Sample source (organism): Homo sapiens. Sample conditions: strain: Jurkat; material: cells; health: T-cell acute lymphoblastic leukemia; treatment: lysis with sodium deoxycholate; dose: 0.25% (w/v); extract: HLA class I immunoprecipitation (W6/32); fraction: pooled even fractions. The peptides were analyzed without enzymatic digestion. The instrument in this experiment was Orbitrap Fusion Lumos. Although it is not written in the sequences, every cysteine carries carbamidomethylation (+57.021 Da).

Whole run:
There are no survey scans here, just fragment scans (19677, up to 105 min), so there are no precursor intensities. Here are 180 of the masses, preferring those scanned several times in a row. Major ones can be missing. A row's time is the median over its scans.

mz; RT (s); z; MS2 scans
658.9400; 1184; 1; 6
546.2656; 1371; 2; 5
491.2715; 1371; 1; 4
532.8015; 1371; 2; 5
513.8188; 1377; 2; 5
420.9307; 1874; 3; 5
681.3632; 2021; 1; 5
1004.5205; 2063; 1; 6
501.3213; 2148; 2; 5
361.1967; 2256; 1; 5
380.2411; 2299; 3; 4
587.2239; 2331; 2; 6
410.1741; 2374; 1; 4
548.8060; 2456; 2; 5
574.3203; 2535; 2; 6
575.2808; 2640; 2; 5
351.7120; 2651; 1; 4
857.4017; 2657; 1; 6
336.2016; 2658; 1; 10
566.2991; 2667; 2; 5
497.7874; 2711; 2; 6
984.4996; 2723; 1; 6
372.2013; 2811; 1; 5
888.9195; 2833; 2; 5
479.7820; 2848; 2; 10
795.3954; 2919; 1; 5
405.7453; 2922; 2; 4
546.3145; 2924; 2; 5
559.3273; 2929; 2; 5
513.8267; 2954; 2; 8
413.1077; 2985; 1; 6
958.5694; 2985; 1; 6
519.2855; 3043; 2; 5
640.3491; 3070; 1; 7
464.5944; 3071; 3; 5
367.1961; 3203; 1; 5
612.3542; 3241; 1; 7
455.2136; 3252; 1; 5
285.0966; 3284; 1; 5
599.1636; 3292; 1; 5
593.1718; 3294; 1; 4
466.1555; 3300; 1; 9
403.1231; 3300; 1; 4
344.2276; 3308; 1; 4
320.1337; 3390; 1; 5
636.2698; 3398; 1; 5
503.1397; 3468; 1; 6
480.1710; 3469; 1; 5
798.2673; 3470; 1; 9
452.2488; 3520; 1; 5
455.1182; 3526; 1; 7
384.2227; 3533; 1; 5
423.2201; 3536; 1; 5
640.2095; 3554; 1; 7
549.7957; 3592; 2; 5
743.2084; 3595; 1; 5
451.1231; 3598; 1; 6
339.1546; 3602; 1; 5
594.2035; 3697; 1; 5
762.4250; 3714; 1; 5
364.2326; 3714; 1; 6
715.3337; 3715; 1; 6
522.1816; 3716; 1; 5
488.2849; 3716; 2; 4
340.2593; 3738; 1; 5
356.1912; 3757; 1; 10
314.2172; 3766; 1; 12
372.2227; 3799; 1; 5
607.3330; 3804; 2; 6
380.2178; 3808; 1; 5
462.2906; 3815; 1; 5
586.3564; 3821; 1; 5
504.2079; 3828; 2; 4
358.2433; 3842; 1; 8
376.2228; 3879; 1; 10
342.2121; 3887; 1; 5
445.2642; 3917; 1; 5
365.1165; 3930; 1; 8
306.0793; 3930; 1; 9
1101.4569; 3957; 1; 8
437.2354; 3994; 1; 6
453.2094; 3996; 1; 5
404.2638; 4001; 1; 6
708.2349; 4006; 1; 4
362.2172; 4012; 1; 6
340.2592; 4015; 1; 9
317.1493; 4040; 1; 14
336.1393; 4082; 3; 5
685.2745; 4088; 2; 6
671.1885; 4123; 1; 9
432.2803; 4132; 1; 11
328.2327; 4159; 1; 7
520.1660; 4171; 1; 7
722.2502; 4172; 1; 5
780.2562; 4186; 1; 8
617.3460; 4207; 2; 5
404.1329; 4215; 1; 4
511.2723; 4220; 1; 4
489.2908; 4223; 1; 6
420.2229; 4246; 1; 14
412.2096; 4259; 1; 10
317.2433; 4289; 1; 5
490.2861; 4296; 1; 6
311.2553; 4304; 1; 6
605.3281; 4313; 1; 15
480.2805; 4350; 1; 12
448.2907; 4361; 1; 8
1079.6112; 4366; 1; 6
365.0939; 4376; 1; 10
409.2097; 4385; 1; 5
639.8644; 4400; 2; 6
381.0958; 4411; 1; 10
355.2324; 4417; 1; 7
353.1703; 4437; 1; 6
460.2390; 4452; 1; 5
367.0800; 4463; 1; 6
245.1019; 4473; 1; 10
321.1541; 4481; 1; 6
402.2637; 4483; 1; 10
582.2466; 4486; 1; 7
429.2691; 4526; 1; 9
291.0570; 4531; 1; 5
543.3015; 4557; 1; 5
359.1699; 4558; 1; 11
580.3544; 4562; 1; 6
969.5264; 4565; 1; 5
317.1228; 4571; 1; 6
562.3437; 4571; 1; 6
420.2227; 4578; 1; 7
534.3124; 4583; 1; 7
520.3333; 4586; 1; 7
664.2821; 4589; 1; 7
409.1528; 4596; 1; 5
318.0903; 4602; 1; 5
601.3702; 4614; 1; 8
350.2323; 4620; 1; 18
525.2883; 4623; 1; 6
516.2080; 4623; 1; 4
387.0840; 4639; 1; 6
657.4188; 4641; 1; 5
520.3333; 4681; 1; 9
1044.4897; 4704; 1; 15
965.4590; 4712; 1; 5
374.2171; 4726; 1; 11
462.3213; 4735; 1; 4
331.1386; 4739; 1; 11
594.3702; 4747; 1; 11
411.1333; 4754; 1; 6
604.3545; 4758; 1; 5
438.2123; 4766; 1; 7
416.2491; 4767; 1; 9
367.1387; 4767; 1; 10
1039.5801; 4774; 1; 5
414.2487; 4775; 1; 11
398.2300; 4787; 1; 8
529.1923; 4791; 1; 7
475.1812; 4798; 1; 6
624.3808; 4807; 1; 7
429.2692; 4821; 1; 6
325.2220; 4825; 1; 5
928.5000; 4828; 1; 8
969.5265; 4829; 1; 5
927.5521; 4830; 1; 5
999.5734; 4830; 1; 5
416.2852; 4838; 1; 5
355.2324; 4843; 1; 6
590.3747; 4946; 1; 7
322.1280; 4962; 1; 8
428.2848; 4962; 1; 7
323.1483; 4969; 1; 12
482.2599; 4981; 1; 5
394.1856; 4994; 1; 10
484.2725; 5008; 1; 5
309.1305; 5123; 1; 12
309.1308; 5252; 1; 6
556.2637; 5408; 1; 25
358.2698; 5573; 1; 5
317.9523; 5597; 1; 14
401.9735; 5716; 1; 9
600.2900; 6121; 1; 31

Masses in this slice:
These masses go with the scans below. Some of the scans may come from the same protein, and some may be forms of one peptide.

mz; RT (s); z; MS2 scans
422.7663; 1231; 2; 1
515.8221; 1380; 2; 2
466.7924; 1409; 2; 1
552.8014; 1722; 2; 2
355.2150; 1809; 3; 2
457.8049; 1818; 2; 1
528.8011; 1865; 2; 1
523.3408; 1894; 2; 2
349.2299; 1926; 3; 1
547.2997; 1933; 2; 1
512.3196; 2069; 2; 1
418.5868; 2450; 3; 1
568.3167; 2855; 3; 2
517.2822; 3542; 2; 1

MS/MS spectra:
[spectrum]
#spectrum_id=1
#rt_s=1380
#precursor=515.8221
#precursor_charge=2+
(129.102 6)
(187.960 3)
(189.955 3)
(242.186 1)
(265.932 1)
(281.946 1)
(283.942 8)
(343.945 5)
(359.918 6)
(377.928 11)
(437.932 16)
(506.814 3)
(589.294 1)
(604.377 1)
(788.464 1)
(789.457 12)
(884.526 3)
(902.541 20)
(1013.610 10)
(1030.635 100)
Rank 1: KLGQTISRK
Reliability: secure, 99%
Protein: [F-actin]-monooxygenase MICAL3 (MICAL3, Q7RTP6)
Labelled peaks:
- y1-H2O, 129.102
- b2, 242.186
- parent-H2O 2+, 506.814
- y5, 604.377
- y7, 789.457
- b8, 884.526
- y8, 902.541
- parent, 1030.635

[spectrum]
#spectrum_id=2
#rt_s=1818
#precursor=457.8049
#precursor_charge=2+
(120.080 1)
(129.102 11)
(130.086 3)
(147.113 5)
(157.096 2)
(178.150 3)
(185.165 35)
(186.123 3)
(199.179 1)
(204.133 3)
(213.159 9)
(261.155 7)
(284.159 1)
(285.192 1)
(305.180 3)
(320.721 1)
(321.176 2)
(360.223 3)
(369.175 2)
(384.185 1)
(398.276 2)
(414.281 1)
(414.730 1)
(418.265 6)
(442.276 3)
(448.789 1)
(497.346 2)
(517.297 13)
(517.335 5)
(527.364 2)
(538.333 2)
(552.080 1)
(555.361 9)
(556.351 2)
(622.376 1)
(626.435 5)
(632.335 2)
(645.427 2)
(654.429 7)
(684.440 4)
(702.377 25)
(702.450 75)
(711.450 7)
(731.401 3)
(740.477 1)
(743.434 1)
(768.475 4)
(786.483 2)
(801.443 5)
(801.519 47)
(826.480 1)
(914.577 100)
Rank 1: IVGKVIGTK
Reliability: secure, 98%
Protein: Small ribosomal subunit protein uS17m (MRPS17, Q9Y2R5)
Labelled peaks:
- y1-H2O, 129.102
- y1-NH3, 130.086
- y1, 147.113
- int(VG), 157.096
- a2, 185.165
- int(GK), 186.123
- b2, 213.159
- int(VGK), 285.192
- y3, 305.180
- b4, 398.276
- y4, 418.265
- b5, 497.346
- y5, 517.335
- y6, 645.427
- y7-H2O, 684.440
- y7, 702.450
- y8, 801.519

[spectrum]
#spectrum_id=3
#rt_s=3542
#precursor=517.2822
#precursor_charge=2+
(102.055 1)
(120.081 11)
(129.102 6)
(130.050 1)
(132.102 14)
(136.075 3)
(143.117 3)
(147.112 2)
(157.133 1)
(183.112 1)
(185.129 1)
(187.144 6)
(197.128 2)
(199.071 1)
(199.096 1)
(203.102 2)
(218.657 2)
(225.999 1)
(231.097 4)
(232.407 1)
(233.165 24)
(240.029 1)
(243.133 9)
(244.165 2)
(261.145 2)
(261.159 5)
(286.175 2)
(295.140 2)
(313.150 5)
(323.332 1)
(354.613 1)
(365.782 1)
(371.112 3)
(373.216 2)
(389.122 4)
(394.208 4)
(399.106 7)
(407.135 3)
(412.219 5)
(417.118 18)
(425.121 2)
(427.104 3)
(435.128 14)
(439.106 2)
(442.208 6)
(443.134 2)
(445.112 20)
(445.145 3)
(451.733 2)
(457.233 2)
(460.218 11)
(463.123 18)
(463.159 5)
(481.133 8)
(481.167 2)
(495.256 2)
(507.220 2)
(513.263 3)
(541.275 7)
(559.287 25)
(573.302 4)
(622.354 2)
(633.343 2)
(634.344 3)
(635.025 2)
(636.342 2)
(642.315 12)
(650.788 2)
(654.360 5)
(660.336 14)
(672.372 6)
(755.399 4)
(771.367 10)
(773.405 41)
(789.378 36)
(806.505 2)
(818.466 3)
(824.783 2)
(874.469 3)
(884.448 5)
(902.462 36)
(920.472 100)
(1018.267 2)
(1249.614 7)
Rank 1: LFTPNVTEL
Reliability: secure, 98%
Protein: Sodium-dependent neutral amino acid transporter B(0)AT1 (SLC6A19, Q695T7)
Labelled peaks:
- immonium E, 102.055
- immonium F, 120.081
- y1, 132.102
- int(TE-CO), 203.102
- int(TE), 231.097
- a2, 233.165
- y2-H2O, 243.133
- y2, 261.145
- b2, 261.159
- int(TPN-H2O), 295.140
- int(TPN), 313.150
- int(TPNV), 412.219
- int(FTPN), 460.218
- b5, 573.302
- b6-H2O, 654.360
- b6, 672.372
- a8, 874.469
- b8-H2O, 884.448
- b8, 902.462
- y8, 920.472

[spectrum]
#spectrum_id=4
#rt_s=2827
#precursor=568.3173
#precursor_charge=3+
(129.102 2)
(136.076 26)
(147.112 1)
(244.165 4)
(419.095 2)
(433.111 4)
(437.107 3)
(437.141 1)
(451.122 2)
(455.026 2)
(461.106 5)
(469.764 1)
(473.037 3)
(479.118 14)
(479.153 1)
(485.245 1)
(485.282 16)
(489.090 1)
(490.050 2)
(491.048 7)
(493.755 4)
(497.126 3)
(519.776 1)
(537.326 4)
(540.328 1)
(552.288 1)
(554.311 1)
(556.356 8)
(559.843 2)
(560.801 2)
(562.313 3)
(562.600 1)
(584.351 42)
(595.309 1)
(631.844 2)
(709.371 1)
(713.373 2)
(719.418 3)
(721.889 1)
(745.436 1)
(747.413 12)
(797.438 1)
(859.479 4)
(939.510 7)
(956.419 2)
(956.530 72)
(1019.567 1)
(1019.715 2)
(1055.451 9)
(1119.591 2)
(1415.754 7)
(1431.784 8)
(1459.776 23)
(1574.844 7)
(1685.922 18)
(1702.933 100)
Rank 1: RTINVYPNFRPTPK
Reliability: secure, 99%
Protein: NADH dehydrogenase [ubiquinone] 1 beta subcomplex subunit 4 (NDUFB4, O95168)
Labelled peaks:
- y1-H2O, 129.102
- immonium Y, 136.076
- y1, 147.112
- y2, 244.165
- y8-H2O 2+, 469.764
- b4, 485.282
- a5, 556.356
- parent-H2O 3+, 562.313
- b5, 584.351
- int(PNFRPT), 713.373
- a6, 719.418
- y6, 745.436
- b6, 747.413
- y7, 859.479
- y8-NH3, 939.510
- y8, 956.530
- y9, 1119.591
- a12, 1431.784
- b12, 1459.776
- parent, 1702.933

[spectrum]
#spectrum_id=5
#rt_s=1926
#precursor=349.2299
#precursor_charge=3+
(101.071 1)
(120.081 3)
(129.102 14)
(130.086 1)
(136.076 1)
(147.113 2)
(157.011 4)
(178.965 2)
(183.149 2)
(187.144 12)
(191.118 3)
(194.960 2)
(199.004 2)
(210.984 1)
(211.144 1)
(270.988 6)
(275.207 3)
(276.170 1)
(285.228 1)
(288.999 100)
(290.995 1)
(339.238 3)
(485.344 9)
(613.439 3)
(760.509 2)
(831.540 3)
Rank 1: TLAFKPIKK
Reliability: secure, 99%
Protein: DNA topoisomerase 2-alpha (TOP2A, P11388)
Labelled peaks:
- immonium F, 120.081
- y1-H2O, 129.102
- y1-NH3, 130.086
- y1, 147.113
- a2, 187.144
- y2, 275.207
- int(KPI), 339.238
- y4, 485.344
- y5, 613.439
- y6, 760.509
- y7, 831.540

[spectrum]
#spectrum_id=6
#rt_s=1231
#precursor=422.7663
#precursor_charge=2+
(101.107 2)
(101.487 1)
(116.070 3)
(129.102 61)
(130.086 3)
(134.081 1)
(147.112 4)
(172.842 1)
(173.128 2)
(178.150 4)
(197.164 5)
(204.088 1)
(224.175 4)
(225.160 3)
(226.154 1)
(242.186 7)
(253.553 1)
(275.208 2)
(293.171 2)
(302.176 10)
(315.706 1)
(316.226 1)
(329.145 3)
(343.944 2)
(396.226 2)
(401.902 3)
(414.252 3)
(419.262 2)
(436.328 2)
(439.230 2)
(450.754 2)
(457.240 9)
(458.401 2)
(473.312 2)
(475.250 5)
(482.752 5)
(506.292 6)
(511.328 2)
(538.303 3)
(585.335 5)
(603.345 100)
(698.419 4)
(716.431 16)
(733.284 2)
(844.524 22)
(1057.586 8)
Rank 1: KLPSGSKK
Reliability: secure, 99%
Protein: Large ribosomal subunit protein uL2 (RPL8, P62917)
Labelled peaks:
- a1, 101.107
- y1-H2O, 129.102
- y1-NH3, 130.086
- y1, 147.112
- b2-H2O, 224.175
- b2-NH3, 225.160
- b2, 242.186
- y2, 275.208
- y6-H2O 2+, 293.171
- y6 2+, 302.176
- int(PSGS), 329.145
- parent-NH3 2+, 414.252
- y4, 419.262
- int(PSGSK), 457.240
- y5, 506.292
- y6-H2O, 585.335
- y6, 603.345
- b7, 698.419
- y7, 716.431
- parent, 844.524

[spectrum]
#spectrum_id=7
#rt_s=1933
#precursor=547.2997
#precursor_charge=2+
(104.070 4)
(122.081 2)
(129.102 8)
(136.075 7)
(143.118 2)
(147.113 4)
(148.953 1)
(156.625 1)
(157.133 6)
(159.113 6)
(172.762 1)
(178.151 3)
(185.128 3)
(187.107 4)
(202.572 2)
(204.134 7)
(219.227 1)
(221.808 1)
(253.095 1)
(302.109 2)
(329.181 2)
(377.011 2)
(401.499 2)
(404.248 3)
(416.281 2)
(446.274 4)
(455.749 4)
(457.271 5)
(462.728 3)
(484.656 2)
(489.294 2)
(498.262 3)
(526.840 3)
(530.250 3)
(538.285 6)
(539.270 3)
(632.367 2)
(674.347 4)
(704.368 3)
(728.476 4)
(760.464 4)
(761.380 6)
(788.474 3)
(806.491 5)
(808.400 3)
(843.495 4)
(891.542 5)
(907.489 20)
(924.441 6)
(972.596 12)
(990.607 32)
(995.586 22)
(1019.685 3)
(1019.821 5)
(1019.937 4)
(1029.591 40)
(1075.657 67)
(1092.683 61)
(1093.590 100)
Rank 1: SVM[Oxidation]KDISIGK
Reliability: probable, 90%
Protein: Zinc finger protein 292 (ZNF292, O60281)
Labelled peaks:
- y1-H2O, 129.102
- y1, 147.113
- a2, 159.113
- b2, 187.107
- y2, 204.134
- y4, 404.248
- y6, 632.367
- y8-CH4SO, 843.495
- y8, 907.489
- parent, 1093.590

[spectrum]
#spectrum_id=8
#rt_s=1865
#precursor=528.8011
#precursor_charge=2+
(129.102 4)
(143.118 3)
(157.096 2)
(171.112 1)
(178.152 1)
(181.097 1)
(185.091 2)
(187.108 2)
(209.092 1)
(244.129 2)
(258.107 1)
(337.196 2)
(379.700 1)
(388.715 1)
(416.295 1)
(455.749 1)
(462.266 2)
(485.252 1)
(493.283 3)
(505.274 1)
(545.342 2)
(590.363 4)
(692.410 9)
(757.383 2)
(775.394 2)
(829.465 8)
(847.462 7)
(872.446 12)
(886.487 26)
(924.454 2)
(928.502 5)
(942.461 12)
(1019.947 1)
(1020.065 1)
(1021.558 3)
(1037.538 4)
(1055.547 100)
Rank 1: AVGHFELRK
Reliability: secure, 99%
Protein: Ankyrin repeat and SOCS box protein 8 (ASB8, Q9H765)
Labelled peaks:
- y1-H2O, 129.102
- a2, 143.118
- b2, 171.112
- y3, 416.295
- b8 2+, 455.749
- y8 2+, 493.283
- y4, 545.342
- y5, 692.410
- y6, 829.465
- y7, 886.487

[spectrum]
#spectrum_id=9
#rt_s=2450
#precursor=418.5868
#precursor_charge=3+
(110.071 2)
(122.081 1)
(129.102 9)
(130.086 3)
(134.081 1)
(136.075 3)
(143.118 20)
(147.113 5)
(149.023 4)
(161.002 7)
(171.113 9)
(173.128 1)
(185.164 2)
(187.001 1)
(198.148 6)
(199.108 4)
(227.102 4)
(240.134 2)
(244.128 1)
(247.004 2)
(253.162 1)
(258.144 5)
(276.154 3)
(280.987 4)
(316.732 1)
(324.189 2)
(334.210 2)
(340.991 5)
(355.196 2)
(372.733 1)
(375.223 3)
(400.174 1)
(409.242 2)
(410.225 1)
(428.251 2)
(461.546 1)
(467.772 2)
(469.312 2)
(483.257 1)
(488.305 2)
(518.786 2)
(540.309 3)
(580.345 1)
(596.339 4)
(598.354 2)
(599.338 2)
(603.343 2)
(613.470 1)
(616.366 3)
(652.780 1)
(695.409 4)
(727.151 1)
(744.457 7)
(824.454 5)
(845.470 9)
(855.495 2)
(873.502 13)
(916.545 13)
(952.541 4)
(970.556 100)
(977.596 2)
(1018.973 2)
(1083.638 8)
Rank 1: AVIPEKQLVEK
Reliability: secure, 99%
Protein: Zinc finger protein 292 (ZNF292, O60281)
Labelled peaks:
- y1-H2O, 129.102
- y1-NH3, 130.086
- a2, 143.118
- y1, 147.113
- b2, 171.113
- int(PE-CO), 199.108
- int(PE), 227.102
- y2-H2O, 258.144
- y2, 276.154
- y8 3+, 324.189
- int(PEK), 355.196
- y6 2+, 372.733
- y3, 375.223
- y7-H2O 2+, 428.251
- int(KQLV), 469.312
- int(PEKQ), 483.257
- y4, 488.305
- int(PEKQL), 596.339
- y5-H2O, 598.354
- y5-NH3, 599.338
- y5, 616.366
- int(PEKQLV), 695.409
- y6, 744.457
- y7-H2O, 855.495
- y7, 873.502
- y8-H2O, 952.541
- y8, 970.556
- y9, 1083.638

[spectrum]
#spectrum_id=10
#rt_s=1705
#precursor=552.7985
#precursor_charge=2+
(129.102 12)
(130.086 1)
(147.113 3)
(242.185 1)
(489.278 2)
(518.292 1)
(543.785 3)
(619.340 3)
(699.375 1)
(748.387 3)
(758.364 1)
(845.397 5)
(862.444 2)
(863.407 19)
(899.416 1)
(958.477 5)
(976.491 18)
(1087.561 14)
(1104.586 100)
Rank 1: KLDETGNSLK
Reliability: secure, 99%
Protein: DNA topoisomerase 2-alpha (TOP2A, P11388)
Labelled peaks:
- y1-H2O, 129.102
- y1-NH3, 130.086
- y1, 147.113
- b2, 242.185
- y5, 518.292
- y6, 619.340
- y7, 748.387
- b7, 758.364
- b8, 845.397
- y8, 863.407
- b9, 958.477
- y9, 976.491
- parent, 1104.586

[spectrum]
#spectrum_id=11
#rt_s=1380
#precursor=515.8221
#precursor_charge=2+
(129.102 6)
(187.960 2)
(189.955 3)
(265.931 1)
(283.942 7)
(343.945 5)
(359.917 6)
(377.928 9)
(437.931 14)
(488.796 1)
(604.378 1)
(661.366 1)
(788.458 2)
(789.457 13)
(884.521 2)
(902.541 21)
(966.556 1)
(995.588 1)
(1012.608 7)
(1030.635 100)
The same precursor as scan 1 and at about the same time. The peaks in common include scan 1's b8, y5, y7 and y8.
Rank 1: KLGQTISRK
Reliability: secure, 99%
Protein: [F-actin]-monooxygenase MICAL3 (MICAL3, Q7RTP6)
Labelled peaks:
- y1-H2O, 129.102
- y5, 604.378
- y7, 789.457
- b8, 884.521
- y8, 902.541
- parent, 1030.635

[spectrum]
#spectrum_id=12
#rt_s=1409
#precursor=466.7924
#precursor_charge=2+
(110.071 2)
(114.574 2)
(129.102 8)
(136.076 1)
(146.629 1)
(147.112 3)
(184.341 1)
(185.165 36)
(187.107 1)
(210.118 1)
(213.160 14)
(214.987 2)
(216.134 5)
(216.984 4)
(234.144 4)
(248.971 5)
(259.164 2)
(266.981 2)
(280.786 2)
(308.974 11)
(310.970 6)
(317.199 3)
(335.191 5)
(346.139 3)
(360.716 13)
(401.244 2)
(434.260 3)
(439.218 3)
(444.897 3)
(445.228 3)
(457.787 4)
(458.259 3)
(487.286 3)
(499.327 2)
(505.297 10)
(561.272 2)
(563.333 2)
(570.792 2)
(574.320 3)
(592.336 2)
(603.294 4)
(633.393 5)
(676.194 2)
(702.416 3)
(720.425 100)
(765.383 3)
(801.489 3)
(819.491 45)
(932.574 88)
Rank 1: IVSKAVTSK
Reliability: secure, 99%
Protein: DNA topoisomerase 2-alpha (TOP2A, P11388)
Labelled peaks:
- y1-H2O, 129.102
- y1, 147.112
- a2, 185.165
- int(VS), 187.107
- b2, 213.160
- y2-H2O, 216.134
- y2, 234.144
- y6 2+, 317.199
- y3, 335.191
- y7 2+, 360.716
- y8-H2O 2+, 401.244
- y4, 434.260
- parent-H2O 2+, 457.787
- y5-H2O, 487.286
- b5, 499.327
- y5, 505.297
- y6, 633.393
- y7-H2O, 702.416
- y7, 720.425
- y8, 819.491
- parent, 932.574

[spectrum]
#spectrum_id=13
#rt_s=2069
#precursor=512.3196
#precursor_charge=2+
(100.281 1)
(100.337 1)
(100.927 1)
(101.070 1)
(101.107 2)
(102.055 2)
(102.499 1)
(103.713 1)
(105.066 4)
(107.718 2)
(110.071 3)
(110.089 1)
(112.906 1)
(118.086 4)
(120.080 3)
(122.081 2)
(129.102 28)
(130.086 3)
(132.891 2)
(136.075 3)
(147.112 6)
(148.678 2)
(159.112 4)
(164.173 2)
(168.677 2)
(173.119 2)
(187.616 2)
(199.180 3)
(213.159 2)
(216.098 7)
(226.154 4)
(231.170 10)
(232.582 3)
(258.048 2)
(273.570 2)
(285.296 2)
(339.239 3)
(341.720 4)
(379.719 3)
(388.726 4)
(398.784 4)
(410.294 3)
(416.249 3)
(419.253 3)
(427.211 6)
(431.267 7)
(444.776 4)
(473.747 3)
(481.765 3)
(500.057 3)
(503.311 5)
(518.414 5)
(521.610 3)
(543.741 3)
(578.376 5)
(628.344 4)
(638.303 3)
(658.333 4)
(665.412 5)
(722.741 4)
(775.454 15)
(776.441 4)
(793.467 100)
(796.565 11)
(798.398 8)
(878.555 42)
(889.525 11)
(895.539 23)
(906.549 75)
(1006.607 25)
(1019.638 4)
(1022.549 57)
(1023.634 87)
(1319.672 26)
Rank 1: KPRPVSQLV
Reliability: secure, 99%
Protein: YY1-associated factor 2 (YAF2, Q8IY57)
Labelled peaks:
- immonium Q, 101.070
- a1, 101.107
- y1, 118.086
- y2-H2O, 213.159
- b2, 226.154
- y2, 231.170
- b7-NH3 2+, 388.726
- b8-H2O 2+, 444.776
- parent-H2O 2+, 503.311
- b5, 578.376
- b6, 665.412
- b7-H2O, 775.454
- b7-NH3, 776.441
- b7, 793.467
- a8, 878.555
- b8-NH3, 889.525
- y8, 895.539
- b8, 906.549
- parent, 1023.634

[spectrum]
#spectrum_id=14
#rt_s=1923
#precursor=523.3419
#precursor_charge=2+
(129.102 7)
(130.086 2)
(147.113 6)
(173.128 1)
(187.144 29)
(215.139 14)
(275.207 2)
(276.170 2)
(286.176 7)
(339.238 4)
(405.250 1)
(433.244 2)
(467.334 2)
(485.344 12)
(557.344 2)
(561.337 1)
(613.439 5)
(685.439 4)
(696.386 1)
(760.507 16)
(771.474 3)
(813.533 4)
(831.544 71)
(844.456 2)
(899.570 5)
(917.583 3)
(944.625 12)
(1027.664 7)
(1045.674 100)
Same neutral mass as scan 5, in a different charge state and at about the same time. The peaks in common include scan 5's y1, y2, y4, y5, y6 and y7.
Rank 1: TLAFKPIKK
Reliability: secure, 99%
Protein: DNA topoisomerase 2-alpha (TOP2A, P11388)
Labelled peaks:
- y1-H2O, 129.102
- y1-NH3, 130.086
- y1, 147.113
- a2, 187.144
- b2, 215.139
- y2, 275.207
- int(FK), 276.170
- b3, 286.176
- int(KPI), 339.238
- a4, 405.250
- b4, 433.244
- y4-H2O, 467.334
- y4, 485.344
- b5, 561.337
- y5, 613.439
- y6, 760.507
- b7, 771.474
- y7, 831.544
- b8, 899.570
- y8, 944.625
- parent, 1045.674

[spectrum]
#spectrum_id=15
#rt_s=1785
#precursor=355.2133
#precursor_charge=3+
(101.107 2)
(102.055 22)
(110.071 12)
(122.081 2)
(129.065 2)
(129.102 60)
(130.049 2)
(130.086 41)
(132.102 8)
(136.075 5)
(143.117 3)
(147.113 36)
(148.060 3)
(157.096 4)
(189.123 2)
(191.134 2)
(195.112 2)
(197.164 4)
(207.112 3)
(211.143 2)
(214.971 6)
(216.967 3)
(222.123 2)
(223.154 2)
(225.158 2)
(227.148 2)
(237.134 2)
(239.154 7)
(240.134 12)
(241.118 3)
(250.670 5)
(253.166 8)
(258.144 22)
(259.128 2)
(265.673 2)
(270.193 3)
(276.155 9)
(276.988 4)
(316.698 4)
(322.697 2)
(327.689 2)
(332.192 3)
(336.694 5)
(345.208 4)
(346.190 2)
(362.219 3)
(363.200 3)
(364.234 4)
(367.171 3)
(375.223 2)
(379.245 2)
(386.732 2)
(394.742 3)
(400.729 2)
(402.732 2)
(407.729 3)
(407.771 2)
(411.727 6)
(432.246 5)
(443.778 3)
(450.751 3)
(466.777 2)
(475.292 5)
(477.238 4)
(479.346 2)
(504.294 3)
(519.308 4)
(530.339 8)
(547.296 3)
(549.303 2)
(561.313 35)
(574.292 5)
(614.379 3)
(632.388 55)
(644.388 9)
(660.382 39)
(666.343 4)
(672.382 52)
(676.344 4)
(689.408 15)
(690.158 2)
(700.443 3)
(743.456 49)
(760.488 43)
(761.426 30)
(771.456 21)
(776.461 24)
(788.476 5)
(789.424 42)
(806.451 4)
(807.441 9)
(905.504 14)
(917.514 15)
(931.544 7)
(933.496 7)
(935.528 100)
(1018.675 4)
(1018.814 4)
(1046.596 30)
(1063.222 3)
Rank 1: KLRFSGVEK
Reliability: secure, 99%
Protein: Zinc finger MYM-type protein 3 (ZMYM3, Q14202)
Labelled peaks:
- a1, 101.107
- immonium E, 102.055
- y1-H2O, 129.102
- y1-NH3, 130.086
- y1, 147.113
- b3-NH3 2+, 191.134
- b2-NH3, 225.158
- y2-H2O, 258.144
- y2-NH3, 259.128
- y2, 276.155
- b5 2+, 316.698
- b6-NH3 2+, 336.694
- b6 2+, 345.208
- y3, 375.223
- b7 2+, 394.742
- y7 2+, 411.727
- y4, 432.246
- b8-NH3 2+, 450.751
- int(LRFS), 504.294
- b5-H2O, 614.379
- b5, 632.388
- y6, 666.343
- b6-NH3, 672.382
- b6, 689.408
- b7-NH3, 771.456
- b7, 788.476
- b8, 917.514
- y8, 935.528

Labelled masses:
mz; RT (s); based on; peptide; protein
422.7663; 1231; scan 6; KLPSGSKK; RPL8
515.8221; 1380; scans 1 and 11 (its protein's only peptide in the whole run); KLGQTISRK; MICAL3 (rests on one peptide)
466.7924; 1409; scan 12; IVSKAVTSK; TOP2A
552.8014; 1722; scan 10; KLDETGNSLK; TOP2A
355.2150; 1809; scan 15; KLRFSGVEK; ZMYM3
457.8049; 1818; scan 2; IVGKVIGTK; MRPS17
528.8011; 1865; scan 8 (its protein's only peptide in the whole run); AVGHFELRK; ASB8 (rests on one peptide)
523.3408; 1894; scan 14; TLAFKPIKK; TOP2A
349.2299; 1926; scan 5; TLAFKPIKK; TOP2A
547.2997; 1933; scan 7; SVM[Oxidation]KDISIGK; ZNF292
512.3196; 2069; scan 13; KPRPVSQLV; YAF2
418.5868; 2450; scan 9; AVIPEKQLVEK; ZNF292
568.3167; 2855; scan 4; RTINVYPNFRPTPK; NDUFB4
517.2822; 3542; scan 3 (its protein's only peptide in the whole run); LFTPNVTEL; SLC6A19 (rests on one peptide)

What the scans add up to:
- Scans 5, 10, 12 and 14: 3 peptides of DNA topoisomerase 2-alpha (TOP2A, P11388). These scans cover residues 278-287, 1279-1287 and 1481-1489 of its 1531 residues.
- Scans 7 and 9: 2 peptides of Zinc finger protein 292 (ZNF292, O60281). These scans cover residues 2037-2047 and 2707-2716 of its 2723 residues.